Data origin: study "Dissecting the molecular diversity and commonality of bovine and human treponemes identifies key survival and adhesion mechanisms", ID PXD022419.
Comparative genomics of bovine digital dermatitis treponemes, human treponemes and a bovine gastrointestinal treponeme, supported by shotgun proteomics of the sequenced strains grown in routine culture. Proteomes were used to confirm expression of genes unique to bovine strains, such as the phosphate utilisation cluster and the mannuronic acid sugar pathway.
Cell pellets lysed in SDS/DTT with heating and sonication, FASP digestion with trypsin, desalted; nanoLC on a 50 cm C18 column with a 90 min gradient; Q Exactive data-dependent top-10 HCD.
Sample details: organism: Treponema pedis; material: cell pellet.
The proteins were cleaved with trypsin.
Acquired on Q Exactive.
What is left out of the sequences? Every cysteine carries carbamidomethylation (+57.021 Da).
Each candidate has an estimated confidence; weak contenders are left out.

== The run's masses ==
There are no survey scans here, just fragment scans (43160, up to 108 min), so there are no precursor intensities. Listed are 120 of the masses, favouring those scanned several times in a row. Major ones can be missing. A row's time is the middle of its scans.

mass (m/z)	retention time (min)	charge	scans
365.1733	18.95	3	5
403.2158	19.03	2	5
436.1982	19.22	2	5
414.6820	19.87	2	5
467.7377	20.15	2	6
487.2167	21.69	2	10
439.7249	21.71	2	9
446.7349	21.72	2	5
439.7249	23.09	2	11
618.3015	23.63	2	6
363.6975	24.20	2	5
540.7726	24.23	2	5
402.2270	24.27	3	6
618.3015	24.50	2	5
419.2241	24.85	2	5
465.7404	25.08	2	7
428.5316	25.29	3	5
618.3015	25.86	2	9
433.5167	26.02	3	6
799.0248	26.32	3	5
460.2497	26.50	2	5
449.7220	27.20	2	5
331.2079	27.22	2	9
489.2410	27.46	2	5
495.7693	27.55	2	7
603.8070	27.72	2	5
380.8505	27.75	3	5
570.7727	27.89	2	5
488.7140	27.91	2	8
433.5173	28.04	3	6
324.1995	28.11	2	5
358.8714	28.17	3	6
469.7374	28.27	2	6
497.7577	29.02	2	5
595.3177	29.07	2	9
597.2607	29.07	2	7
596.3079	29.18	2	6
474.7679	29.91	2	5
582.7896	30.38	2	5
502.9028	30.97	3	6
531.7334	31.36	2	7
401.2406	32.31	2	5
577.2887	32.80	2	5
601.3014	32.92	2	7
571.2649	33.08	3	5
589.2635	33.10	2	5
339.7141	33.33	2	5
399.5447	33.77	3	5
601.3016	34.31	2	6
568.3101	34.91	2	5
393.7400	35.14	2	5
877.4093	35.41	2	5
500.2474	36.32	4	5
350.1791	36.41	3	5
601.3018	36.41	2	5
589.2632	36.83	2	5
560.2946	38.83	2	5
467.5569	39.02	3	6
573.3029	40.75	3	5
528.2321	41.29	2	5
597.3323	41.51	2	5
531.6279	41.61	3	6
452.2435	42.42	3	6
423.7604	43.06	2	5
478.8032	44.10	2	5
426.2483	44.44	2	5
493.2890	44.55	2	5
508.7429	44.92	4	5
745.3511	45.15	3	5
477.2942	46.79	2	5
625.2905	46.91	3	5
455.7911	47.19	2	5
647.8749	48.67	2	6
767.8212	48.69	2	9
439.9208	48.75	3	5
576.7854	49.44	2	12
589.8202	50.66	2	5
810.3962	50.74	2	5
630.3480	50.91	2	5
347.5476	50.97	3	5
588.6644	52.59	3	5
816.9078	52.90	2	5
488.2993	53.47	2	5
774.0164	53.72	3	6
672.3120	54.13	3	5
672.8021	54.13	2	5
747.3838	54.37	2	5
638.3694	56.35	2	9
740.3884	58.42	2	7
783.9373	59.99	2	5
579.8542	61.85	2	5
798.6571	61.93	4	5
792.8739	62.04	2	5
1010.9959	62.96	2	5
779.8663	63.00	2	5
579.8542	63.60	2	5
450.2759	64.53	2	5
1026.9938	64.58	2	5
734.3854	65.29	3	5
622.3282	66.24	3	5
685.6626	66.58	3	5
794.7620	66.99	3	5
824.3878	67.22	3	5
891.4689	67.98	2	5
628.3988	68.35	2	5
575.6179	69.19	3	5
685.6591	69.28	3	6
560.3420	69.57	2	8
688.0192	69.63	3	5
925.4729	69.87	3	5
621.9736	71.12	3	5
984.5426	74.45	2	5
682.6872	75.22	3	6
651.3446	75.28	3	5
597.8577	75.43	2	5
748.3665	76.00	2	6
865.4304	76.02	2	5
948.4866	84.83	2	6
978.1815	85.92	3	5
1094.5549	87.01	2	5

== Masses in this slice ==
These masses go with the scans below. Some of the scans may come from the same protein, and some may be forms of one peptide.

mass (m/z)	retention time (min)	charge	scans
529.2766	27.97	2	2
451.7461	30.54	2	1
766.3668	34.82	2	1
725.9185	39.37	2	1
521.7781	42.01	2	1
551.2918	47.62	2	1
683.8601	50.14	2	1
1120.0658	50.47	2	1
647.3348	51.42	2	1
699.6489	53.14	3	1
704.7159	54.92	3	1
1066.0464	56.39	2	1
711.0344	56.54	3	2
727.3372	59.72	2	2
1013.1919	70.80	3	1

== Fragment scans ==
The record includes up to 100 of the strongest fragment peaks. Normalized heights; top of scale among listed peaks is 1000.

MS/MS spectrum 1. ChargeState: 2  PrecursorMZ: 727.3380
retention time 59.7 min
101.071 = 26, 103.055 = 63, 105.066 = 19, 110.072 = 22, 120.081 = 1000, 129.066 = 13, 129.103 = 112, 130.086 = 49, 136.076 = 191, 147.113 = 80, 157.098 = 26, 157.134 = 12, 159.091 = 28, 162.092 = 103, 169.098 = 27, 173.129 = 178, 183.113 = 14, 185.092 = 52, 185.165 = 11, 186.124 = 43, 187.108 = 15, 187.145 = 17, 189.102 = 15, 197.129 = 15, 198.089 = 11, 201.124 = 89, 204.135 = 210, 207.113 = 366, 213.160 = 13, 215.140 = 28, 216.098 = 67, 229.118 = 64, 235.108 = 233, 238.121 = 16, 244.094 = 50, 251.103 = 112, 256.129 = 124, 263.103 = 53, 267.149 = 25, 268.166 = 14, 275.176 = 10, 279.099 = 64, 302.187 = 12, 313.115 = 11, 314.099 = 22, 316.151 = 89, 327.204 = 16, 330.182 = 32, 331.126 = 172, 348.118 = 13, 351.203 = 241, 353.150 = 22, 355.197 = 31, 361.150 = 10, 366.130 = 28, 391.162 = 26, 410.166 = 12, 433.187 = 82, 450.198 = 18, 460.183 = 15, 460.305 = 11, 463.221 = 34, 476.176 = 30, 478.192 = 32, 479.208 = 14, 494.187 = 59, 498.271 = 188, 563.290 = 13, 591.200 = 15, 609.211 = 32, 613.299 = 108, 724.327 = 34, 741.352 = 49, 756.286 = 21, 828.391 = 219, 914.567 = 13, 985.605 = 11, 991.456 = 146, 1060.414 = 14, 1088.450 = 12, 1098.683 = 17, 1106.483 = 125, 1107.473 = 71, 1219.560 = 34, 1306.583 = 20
Fragment annotation: y1 +K (147.113); y2 +G (204.135); y3 +F (351.203); y4 +F (498.271); y5 +D (613.299); y6 +Q (741.352); y7 +S (828.391); y8 +Y (991.456); y9 +D (1106.483); y10 +I (1219.560); y11 +S (1306.583); b2 +FS (235.108); b4 +ID (463.221); y1-H2O (129.103); y1-NH3 (130.086); y2-H2O (186.124); y2-NH3 (187.108); y6-NH3 (724.327); b3-H2O (330.182); a2 (207.113); internal-SI-CO (173.129); internal-SI-H2O (183.113); internal-SQ-H2O (198.089); internal-SI (201.124); internal-SQ (216.098); internal-ID (229.118); internal-QD (244.094); internal-YS (251.103); internal-DF (263.103); internal-DY (279.099); internal-SQD-H2O (313.115); internal-SID (316.151); internal-SQD (331.126); internal-DYS-H2O (348.118); internal-DYS (366.130); internal-QDF (391.162); internal-SQDF (478.192); internal-DYSQ (494.187); Q immonium (101.071); F immonium (120.081); Y immonium (136.076)
ID: FSIDYSQDFFGK (confidence 0.99)
Protein: Asparagine--tRNA ligase (asnC, S5ZWS3, Treponema pedis)

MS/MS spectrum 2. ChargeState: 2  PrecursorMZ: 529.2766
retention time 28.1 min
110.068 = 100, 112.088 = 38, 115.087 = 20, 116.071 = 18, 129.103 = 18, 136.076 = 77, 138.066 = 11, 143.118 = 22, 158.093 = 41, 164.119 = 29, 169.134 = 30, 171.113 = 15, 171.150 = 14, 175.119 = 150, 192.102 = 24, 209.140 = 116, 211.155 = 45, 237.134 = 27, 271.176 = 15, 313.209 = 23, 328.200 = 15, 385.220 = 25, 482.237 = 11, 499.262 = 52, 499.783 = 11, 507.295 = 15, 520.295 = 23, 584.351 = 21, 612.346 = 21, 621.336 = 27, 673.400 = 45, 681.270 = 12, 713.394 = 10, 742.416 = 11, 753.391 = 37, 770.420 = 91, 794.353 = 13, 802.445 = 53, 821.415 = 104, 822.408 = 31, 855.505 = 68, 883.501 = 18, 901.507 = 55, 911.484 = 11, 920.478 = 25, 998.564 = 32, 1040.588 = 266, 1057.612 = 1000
Fragment annotation: y1 +R (175.119); y4 +PFT (520.295); y5 +T (621.336); y7 +AE (821.415); y8 +V (920.478); b2 +HV (237.134); y1-NH3 (158.093); a2 (209.140); R-NH3 immonium (112.088)
ID: HVAETPFTR (confidence 0.99)
Protein: Asparagine--tRNA ligase (asnC, S5ZWS3, Treponema pedis)
Probable second peptide in the scan: RVENITGIR (2+), giving b3 (385.220); b4 (499.262); b5 (612.346); y6 (673.400); b6 (713.394); b7 (770.420); y7 (802.445); b8 (883.501); y8 (901.507)

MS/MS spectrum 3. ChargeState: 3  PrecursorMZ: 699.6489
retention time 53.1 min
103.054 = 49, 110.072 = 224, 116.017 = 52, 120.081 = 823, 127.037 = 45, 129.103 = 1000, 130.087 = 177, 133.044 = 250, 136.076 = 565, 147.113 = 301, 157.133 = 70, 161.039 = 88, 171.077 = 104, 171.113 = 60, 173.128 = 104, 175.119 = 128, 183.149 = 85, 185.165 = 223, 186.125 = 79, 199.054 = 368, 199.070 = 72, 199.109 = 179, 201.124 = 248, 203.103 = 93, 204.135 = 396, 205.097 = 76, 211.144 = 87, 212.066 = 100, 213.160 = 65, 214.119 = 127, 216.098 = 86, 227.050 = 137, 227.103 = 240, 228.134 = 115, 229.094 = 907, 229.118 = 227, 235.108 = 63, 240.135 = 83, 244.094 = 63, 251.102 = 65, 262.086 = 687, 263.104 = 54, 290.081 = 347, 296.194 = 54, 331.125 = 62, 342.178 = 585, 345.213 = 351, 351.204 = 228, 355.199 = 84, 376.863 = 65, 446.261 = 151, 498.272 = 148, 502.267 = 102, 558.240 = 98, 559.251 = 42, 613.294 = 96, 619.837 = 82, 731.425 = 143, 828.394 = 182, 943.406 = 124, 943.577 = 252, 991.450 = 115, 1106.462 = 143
Against scan 1, the neutral mass is about 643.26 Da heavier. The peaks in common include scan 1's y1, y2, y3, y4, y5 and y7.
Fragment annotation: y1 +K (147.113); y2 +G (204.135); y3 +F (351.204); y4 +F (498.272); y5 +D (613.294); y7 +SQ (828.394); b2 +CE (290.081); b8 (991.450); y1-H2O (129.103); y1-NH3 (130.087); y2-H2O (186.125); a1 (133.044); a2 (262.086); internal-SQD (331.125); internal-PEK (355.199); internal-PEKF (502.267); F immonium (120.081); Y immonium (136.076)
ID: CEPEKFSIDYSQDFFGK (confidence 0.99)
Protein: Asparagine--tRNA ligase (asnC, S5ZWS3, Treponema pedis)

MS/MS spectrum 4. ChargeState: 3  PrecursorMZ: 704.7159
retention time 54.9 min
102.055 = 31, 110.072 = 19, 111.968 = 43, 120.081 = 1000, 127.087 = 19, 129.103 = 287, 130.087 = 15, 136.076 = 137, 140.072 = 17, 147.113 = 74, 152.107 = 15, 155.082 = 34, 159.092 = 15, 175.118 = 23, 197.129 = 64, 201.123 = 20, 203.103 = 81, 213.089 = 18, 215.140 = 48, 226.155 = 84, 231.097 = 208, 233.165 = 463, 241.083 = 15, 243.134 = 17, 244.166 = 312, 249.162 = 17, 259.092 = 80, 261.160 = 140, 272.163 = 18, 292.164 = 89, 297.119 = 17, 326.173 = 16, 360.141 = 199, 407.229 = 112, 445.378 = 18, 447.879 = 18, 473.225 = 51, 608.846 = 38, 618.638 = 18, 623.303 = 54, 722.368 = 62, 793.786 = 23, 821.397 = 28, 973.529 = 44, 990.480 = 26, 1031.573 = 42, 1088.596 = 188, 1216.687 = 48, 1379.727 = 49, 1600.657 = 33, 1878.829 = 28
Fragment annotation: y1 +K (147.113); y2 +P (244.166); y3 +Y (407.229); y5 +TD (623.303); y6 +V (722.368); y9 +PVI (1031.573); y10 +G (1088.596); y11 +K (1216.687); y11^2 (608.846); b2 +FL (261.160); y1-H2O (129.103); y1-NH3 (130.087); y2-H2O (226.155); a2 (233.165); internal-GP-CO (127.087); internal-GP (155.082); internal-PV (197.129); internal-VT (201.123); internal-TE-CO (203.103); internal-TE-H2O (213.089); internal-LT (215.140); internal-TE (231.097); internal-EE-H2O (241.083); internal-EI (243.134); internal-EE (259.092); internal-YK (292.164); internal-TEE (360.141); internal-LTEE (473.225); E immonium (102.055); F immonium (120.081); Y immonium (136.076)
ID: FLTEEIYKGPVIVTDYPK (confidence 0.99)
Protein: Asparagine--tRNA ligase (asnC, S5ZWS3, Treponema pedis)

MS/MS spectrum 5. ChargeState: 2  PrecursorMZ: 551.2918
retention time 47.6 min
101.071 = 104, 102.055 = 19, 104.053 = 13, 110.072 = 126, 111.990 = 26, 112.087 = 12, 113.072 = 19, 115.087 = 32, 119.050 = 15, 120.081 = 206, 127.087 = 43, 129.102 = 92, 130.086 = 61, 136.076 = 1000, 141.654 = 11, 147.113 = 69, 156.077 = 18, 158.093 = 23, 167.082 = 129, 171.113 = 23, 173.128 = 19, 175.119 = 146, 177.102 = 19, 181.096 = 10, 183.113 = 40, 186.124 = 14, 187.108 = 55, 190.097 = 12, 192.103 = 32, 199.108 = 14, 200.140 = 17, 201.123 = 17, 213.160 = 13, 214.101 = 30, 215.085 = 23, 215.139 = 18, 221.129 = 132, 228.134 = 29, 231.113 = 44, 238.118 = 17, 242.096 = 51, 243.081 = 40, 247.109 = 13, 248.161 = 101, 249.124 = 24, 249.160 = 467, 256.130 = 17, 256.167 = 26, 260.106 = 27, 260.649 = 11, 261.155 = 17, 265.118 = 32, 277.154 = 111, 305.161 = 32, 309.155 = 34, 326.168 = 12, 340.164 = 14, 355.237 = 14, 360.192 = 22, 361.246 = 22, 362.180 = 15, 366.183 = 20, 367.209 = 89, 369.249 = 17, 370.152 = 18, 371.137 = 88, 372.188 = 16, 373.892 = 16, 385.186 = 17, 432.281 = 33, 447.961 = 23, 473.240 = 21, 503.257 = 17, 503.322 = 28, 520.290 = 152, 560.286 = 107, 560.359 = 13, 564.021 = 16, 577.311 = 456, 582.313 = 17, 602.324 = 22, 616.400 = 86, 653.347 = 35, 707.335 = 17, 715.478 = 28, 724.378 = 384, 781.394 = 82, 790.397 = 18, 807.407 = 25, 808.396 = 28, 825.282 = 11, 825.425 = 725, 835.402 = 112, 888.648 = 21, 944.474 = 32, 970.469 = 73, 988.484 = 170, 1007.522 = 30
Fragment annotation: y1 +R (175.119); y4 +PTF (520.290); y4^2 (260.649); y5 +G (577.311); y6 +F (724.378); y7 +T (825.425); y8 +Y (988.484); b2 +IY (277.154); y1-NH3 (158.093); y2-NH3 (305.161); y4-NH3 (503.257); y5-NH3 (560.286); y7-H2O (807.407); y7-NH3 (808.396); y8-H2O (970.469); b3-H2O (360.192); a2 (249.160); internal-PT-CO (171.113); internal-PT-H2O (181.096); internal-PT (199.108); internal-TF-CO (221.129); internal-TF-H2O (231.113); internal-GPT-H2O (238.118); internal-YT-H2O (247.109); internal-TF (249.124); internal-GPT (256.130); internal-YT (265.118); R-NH3 immonium (112.087); F immonium (120.081); Y immonium (136.076)
ID: IYTFGPTFR (confidence 0.99)
Protein: Asparagine--tRNA ligase (asnC, S5ZWS3, Treponema pedis)
Probable second peptide in the scan: QMQVLAALTK (2+), giving y1 (147.113); y2 (248.161); b2 (260.106); y3 (361.246); y4 (432.281); y5 (503.322); y6 (616.400)

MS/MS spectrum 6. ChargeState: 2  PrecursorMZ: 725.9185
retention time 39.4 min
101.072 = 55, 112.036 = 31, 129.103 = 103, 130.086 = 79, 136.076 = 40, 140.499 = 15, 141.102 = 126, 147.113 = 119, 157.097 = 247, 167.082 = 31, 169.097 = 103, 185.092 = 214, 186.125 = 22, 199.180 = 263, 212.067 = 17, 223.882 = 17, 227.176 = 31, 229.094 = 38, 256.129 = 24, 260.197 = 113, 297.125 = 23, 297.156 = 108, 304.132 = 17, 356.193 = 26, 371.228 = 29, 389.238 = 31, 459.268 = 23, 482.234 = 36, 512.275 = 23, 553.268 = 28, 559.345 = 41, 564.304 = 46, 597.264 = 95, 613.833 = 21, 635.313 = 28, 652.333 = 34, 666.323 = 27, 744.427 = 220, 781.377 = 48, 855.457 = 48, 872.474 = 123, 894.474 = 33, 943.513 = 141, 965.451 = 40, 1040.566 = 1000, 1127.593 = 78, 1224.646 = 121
Fragment annotation: y1 +K (147.113); y2 +I (260.197); y3 +E (389.238); y5 +AV (559.345); y7 +GQ (744.427); y8 +Q (872.474); y9 +A (943.513); y10 +P (1040.566); y11 +S (1127.593); y11^2 (564.304); y12 +P (1224.646); b2 +LI (227.176); y1-H2O (129.103); y1-NH3 (130.086); y3-H2O (371.228); y8-NH3 (855.457); y10-NH3^2 (512.275); a2 (199.180); internal-PA-CO (141.102); internal-PS-CO (157.097); internal-PS-H2O (167.082); internal-PA (169.097); internal-PS (185.092); internal-SPA (256.129); internal-PAQ (297.156); internal-GQAV (356.193); internal-PAQGQ (482.234); internal-PAQGQA (553.268); Q immonium (101.072)
ID: LIPSPAQGQAVEIK (confidence 0.99)
Protein: Asparagine--tRNA ligase (asnC, S5ZWS3, Treponema pedis)

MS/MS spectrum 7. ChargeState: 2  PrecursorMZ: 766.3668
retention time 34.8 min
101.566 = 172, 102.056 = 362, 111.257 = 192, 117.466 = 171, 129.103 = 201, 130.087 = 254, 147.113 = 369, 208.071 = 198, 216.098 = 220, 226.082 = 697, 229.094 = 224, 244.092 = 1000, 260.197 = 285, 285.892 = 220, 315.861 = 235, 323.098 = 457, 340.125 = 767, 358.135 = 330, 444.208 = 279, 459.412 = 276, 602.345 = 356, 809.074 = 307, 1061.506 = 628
Fragment annotation: y1 +K (147.113); y2 +L (260.197); y5 +ENV (602.345); y9 (1061.506); b2 +EN (244.092); b3 +N (358.135); y1-H2O (129.103); y1-NH3 (130.087); b2-H2O (226.082); b3-H2O (340.125); a1 (102.056); a2 (216.098); internal-NN (229.094); internal-TENV (444.208)
ID: ENNLDENTENVLK (confidence 0.99)
Protein: Asparagine--tRNA ligase (asnC, S5ZWS3, Treponema pedis)

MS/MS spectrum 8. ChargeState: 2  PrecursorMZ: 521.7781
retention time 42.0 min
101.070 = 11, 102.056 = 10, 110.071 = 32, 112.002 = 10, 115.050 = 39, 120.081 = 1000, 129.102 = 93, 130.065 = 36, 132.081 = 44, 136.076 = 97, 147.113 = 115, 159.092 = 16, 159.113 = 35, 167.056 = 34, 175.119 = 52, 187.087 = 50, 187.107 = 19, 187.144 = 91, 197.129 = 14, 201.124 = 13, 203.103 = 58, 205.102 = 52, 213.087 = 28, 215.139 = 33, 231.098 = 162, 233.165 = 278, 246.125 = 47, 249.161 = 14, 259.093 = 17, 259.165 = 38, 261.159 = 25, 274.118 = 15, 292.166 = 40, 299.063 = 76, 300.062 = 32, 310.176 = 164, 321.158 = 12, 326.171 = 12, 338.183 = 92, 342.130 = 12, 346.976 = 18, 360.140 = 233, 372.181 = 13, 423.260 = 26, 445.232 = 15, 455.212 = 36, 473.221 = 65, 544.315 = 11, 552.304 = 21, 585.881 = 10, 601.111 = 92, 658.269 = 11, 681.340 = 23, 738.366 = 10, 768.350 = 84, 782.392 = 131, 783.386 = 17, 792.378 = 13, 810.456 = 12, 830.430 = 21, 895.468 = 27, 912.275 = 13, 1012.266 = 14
Fragment annotation: y1 +K (147.113); y2 +Y (310.176); y3 +I (423.260); y4 +E (552.304); y5 +E (681.340); y6 +T (782.392); y7 +L (895.468); b2 +FL (261.159); y1-H2O (129.102); y2-H2O (292.166); a2 (233.165); internal-LT-CO (187.144); internal-LT-H2O (197.129); internal-TE-CO (203.103); internal-TE-H2O (213.087); internal-LT (215.139); internal-TE (231.098); internal-EE (259.093); internal-TEE-H2O (342.130); internal-TEE (360.140); internal-LTEE (473.221); E immonium (102.056); F immonium (120.081); Y immonium (136.076)
ID: FLTEEIYK (confidence 0.99)
Protein: Asparagine--tRNA ligase (asnC, S5ZWS3, Treponema pedis)

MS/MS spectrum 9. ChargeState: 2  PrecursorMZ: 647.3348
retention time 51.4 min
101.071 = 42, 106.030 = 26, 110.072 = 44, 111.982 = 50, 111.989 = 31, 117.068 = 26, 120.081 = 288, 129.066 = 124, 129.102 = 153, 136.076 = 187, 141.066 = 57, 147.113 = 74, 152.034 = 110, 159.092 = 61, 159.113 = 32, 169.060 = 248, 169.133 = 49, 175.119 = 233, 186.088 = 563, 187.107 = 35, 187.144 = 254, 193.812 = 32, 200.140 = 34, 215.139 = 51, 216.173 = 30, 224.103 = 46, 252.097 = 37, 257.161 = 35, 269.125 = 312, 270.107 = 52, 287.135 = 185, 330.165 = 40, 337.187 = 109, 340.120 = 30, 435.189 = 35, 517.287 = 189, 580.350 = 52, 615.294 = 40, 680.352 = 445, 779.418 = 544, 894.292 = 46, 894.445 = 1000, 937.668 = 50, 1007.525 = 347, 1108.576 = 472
Fragment annotation: y1 +R (175.119); y4 +GWV (517.287); y5 +Y (680.352); y6 +V (779.418); y7 +D (894.445); y8 +I (1007.525); y9 +T (1108.576); b2 +GQ (186.088); b3 +T (287.135); y2-NH3 (257.161); b2-NH3 (169.060); b3-H2O (269.125); b3-NH3 (270.107); internal-TI-CO (187.144); internal-TI (215.139); internal-TID (330.165); internal-DVYG (435.189); Q immonium (101.071); Y immonium (136.076); W immonium (159.092)
ID: GQTIDVYGWVR (confidence 0.99)
Protein: Asparagine--tRNA ligase (asnC, S5ZWS3, Treponema pedis)

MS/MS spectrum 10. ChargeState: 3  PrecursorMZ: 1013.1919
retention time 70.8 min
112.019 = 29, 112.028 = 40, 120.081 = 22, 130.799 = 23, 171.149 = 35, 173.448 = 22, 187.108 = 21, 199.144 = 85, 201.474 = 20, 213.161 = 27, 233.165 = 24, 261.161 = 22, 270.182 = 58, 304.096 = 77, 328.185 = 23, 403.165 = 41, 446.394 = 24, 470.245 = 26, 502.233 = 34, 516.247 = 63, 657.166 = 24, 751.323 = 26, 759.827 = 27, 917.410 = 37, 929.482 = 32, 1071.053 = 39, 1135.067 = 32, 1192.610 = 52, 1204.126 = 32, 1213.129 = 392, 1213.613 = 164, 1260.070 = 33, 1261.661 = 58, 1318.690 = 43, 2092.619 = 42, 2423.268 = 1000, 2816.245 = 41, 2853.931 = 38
Fragment annotation: y22 (2423.268); y23^2 +V (1261.661); b3 +GMD (304.096); b4 +V (403.165); b5 +L (516.247); internal-VL (213.161); internal-DVL (328.185)
ID: GMDVLVPGLGEIIGGSEREENLEILQNR (confidence 0.60)
Protein: Asparagine--tRNA ligase (asnC, S5ZWS3, Treponema pedis), if the peptide is right

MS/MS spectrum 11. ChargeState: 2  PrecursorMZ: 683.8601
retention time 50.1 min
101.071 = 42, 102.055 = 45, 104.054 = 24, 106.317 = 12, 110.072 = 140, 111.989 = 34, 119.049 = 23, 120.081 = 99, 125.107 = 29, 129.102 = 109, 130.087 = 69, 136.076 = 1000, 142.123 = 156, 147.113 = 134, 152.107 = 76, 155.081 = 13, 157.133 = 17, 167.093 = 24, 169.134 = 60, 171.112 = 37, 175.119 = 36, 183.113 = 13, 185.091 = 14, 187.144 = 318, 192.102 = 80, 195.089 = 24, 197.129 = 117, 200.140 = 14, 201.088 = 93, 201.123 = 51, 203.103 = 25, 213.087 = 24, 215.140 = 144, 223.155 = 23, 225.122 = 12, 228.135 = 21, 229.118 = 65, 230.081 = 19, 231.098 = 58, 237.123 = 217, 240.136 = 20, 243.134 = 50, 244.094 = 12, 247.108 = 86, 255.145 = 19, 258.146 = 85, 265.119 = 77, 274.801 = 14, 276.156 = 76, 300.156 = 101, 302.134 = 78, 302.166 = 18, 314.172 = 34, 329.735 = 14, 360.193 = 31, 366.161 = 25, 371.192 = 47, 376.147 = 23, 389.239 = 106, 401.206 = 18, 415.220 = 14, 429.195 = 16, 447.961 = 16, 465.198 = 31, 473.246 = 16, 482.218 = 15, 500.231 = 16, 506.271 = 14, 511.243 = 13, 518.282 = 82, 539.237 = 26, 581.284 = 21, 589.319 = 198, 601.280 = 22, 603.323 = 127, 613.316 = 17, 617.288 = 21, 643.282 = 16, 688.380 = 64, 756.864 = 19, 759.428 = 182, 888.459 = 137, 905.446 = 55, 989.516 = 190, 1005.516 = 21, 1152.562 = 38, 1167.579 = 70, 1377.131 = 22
Fragment annotation: y1 +K (147.113); y2 +E (276.156); y3 +L (389.239); y4 +E (518.282); y5 +A (589.319); y6 +V (688.380); y7 +A (759.428); y8 +E (888.459); y9 +T (989.516); y10 +Y (1152.562); b2 +LT (215.140); y1-H2O (129.102); y1-NH3 (130.087); y2-H2O (258.146); b2-H2O (197.129); b3-H2O (360.193); a2 (187.144); internal-AV (171.112); internal-EA (201.088); internal-TE-CO (203.103); internal-TE-H2O (213.087); internal-EL-H2O (225.122); internal-TE (231.098); internal-TY-CO (237.123); internal-EL (243.134); internal-TY-H2O (247.108); internal-TY (265.119); internal-EAV (300.156); internal-TEA (302.134); internal-AEL (314.172); internal-EAVA (371.192); internal-TEAV (401.206); internal-YTEA (465.198); E immonium (102.055); Y immonium (136.076)
ID: LTYTEAVAELEK (confidence 0.99)
Protein: Asparagine--tRNA ligase (asnC, S5ZWS3, Treponema pedis)

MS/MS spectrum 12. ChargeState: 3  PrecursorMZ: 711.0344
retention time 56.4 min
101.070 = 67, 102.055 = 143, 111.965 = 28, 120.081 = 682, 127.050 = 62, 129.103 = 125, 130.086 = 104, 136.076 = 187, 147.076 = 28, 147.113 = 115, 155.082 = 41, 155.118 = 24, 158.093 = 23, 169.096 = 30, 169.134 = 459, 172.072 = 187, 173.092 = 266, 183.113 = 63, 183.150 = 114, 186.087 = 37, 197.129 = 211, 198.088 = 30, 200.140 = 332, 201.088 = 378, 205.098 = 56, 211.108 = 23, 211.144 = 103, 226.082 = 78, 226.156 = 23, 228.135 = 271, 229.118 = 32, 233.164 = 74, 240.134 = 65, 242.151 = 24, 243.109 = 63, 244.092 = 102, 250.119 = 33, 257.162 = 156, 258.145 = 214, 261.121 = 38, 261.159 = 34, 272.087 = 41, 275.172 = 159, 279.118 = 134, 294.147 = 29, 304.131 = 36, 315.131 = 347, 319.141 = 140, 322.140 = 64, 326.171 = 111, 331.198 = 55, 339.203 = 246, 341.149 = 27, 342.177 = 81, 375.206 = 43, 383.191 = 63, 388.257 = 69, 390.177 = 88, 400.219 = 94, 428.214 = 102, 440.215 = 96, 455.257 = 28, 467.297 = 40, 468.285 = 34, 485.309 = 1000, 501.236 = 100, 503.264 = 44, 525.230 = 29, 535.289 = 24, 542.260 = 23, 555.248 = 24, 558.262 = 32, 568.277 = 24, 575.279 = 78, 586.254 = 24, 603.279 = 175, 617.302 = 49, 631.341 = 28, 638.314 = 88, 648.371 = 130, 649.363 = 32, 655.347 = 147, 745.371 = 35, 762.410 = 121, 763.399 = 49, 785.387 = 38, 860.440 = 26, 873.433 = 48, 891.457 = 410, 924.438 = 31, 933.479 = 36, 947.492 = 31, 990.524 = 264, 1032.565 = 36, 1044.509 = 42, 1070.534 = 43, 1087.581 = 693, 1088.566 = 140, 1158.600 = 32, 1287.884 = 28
Fragment annotation: y1 +K (147.113); y2 +Q (275.172); y3 +L (388.257); y4 +P (485.309); y5 +Y (648.371); y6 +N (762.410); y7 +E (891.457); y8 +V (990.524); y9 +P (1087.581); y10 +A (1158.600); b2 +AE (201.088); b3 +N (315.131); b4 +I (428.214); b5 +N (542.260); b6 +L (655.347); b10 (1044.509); y1-H2O (129.103); y1-NH3 (130.086); y2-H2O (257.162); y2-NH3 (258.145); y4-H2O (467.297); y4-NH3 (468.285); y5-NH3 (631.341); y9-H2O^2 (535.289); b5-NH3 (525.230); b6-NH3 (638.314); b7-NH3 (785.387); a2 (173.092); a4 (400.219); internal-NA-CO (158.093); internal-AP (169.096); internal-PV-CO (169.134); internal-GN (172.072); internal-PL-CO (183.150); internal-NA (186.087); internal-PV (197.129); internal-NI-CO (200.140); internal-FG (205.098); internal-VE-H2O (211.108); internal-PL (211.144); internal-EN-H2O (226.082); internal-NI (228.135); internal-VE (229.118); internal-LF-CO (233.164); internal-LQ (242.151); internal-GNA (243.109); internal-EN (244.092); internal-YP (261.121); internal-LF (261.159); internal-FGN (319.141); internal-PVE (326.171); internal-PLQ (339.203); internal-NIN (342.177); internal-NLF (375.206); internal-FGNA (390.177); internal-PVEN (440.215); internal-PVENY (603.279); Q immonium (101.070); E immonium (102.055); F immonium (120.081); Y immonium (136.076)
ID: AENINLFGNAPVENYPLQK (confidence 0.99)
Protein: Asparagine--tRNA ligase (asnC, S5ZWS3, Treponema pedis)

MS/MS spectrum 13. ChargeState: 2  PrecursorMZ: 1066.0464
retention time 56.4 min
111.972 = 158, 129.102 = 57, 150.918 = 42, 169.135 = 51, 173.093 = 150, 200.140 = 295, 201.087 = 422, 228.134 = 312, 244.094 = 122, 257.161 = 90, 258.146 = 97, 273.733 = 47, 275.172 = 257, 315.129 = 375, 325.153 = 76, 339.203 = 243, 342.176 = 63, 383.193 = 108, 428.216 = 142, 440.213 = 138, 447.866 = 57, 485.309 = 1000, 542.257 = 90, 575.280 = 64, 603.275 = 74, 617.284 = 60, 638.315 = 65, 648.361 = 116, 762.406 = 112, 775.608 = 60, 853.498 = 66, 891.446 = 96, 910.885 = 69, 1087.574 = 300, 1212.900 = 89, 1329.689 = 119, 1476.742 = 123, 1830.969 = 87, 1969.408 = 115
Same neutral mass as scan 12, at another charge and at about the same time. The peaks in common include that scan's b4, b5, y2, y4, y5, y6, y7 and y9.
Fragment annotation: y2 +QK (275.172); y4 +PL (485.309); y5 +Y (648.361); y6 +N (762.406); y7 +E (891.446); y9 +PV (1087.574); y12 +GNA (1329.689); y13 +F (1476.742); b2 +AE (201.087); b3 +N (315.129); b4 +I (428.216); b5 +N (542.257); y1-H2O (129.102); y2-H2O (257.161); y2-NH3 (258.146); b6-NH3 (638.315); a2 (173.093); internal-NI-CO (200.140); internal-NI (228.134); internal-EN (244.094); internal-PLQ (339.203); internal-NIN (342.176); internal-PVEN (440.213); internal-PVENY (603.275)
ID: AENINLFGNAPVENYPLQK (confidence 0.99)
Protein: Asparagine--tRNA ligase (asnC, S5ZWS3, Treponema pedis)

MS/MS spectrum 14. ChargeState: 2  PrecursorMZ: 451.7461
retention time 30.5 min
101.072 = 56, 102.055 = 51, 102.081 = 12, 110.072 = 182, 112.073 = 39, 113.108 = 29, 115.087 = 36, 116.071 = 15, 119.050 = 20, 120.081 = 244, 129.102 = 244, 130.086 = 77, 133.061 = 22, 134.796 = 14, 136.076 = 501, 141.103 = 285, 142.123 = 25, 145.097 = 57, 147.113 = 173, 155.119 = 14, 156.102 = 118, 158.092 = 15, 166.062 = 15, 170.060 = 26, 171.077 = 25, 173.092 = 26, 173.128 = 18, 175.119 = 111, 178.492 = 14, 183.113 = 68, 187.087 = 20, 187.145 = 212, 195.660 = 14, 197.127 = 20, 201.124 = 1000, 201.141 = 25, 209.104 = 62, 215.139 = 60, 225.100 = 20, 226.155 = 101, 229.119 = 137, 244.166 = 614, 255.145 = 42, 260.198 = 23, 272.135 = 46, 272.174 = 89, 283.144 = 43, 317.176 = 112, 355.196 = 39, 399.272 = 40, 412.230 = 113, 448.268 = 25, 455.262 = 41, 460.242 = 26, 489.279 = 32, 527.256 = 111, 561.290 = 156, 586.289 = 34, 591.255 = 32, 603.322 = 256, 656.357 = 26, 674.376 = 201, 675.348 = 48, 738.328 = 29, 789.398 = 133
Fragment annotation: y1 +K (147.113); y2 +P (244.166); y4 +SE (460.242); y5 +T (561.290); y6 +L (674.376); b2 +DI (229.119); y1-H2O (129.102); y1-NH3 (130.086); y2-H2O (226.155); y3-H2O (355.196); y6-H2O (656.357); a2 (201.124); E immonium (102.055)
ID: DILTSEPK (confidence 0.98)
Protein: Asparagine--tRNA ligase (asnC, S5ZWS3, Treponema pedis)

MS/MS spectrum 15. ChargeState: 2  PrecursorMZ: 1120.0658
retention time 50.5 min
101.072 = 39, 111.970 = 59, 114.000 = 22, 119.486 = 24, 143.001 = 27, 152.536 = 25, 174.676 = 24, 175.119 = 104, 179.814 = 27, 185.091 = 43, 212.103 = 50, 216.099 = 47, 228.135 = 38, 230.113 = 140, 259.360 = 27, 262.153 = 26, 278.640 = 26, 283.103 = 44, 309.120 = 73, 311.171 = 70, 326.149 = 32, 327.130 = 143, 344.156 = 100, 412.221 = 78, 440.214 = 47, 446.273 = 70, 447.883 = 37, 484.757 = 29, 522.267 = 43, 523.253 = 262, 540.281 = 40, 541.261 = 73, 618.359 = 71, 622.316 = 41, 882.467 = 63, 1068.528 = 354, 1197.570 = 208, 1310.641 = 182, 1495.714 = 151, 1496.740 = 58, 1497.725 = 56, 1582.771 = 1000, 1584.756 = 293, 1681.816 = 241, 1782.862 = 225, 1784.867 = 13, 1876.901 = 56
Fragment annotation: y1 +R (175.119); y2 +S (262.153); y4 +AL (446.273); y6 +AT (618.359); y8 +TY (882.467); y10 +GE (1068.528); y11 +E (1197.570); y12 +L (1310.641); y14 +GQ (1495.714); y15 +S (1582.771); y16 +V (1681.816); y17 +T (1782.862); b2 +QT (230.113); b3 +N (344.156); b2-H2O (212.103); b3-H2O (326.149); b3-NH3 (327.130); b4-NH3 (440.214); b5-H2O (540.281); b5-NH3 (541.261); a1 (101.072); internal-TN (216.099); internal-NL (228.135)
ID: QTNLTVSGQLEGETYATALSR (confidence 0.99)
Protein: Asparagine--tRNA ligase (asnC, S5ZWS3, Treponema pedis)

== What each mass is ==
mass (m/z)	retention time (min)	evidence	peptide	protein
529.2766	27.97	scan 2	HVAETPFTR	asnC
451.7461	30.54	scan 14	DILTSEPK	asnC
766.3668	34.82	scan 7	ENNLDENTENVLK	asnC
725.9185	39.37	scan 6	LIPSPAQGQAVEIK	asnC
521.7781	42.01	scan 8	FLTEEIYK	asnC
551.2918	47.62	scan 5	IYTFGPTFR	asnC
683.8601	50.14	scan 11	LTYTEAVAELEK	asnC
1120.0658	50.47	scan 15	QTNLTVSGQLEGETYATALSR	asnC
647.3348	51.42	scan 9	GQTIDVYGWVR	asnC
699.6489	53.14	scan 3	CEPEKFSIDYSQDFFGK	asnC
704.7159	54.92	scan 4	FLTEEIYKGPVIVTDYPK	asnC
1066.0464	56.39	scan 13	AENINLFGNAPVENYPLQK	asnC
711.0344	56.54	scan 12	AENINLFGNAPVENYPLQK	asnC
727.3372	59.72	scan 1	FSIDYSQDFFGK	asnC
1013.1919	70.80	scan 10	GMDVLVPGLGEIIGGSEREENLEILQNR (uncertain)	asnC, if the peptide is right

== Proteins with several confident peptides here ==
- Scans 1, 2, 3, 4, 5, 6, 7, 8, 9, 11, 12, 13, 14 and 15: 13 peptides of Asparagine--tRNA ligase (asnC, S5ZWS3, Treponema pedis). These scans cover residues 7-25, 54-66, 80-112, 195-241, 309-329 and 351-368 of its 473 residues. Scan 10 may belong here too.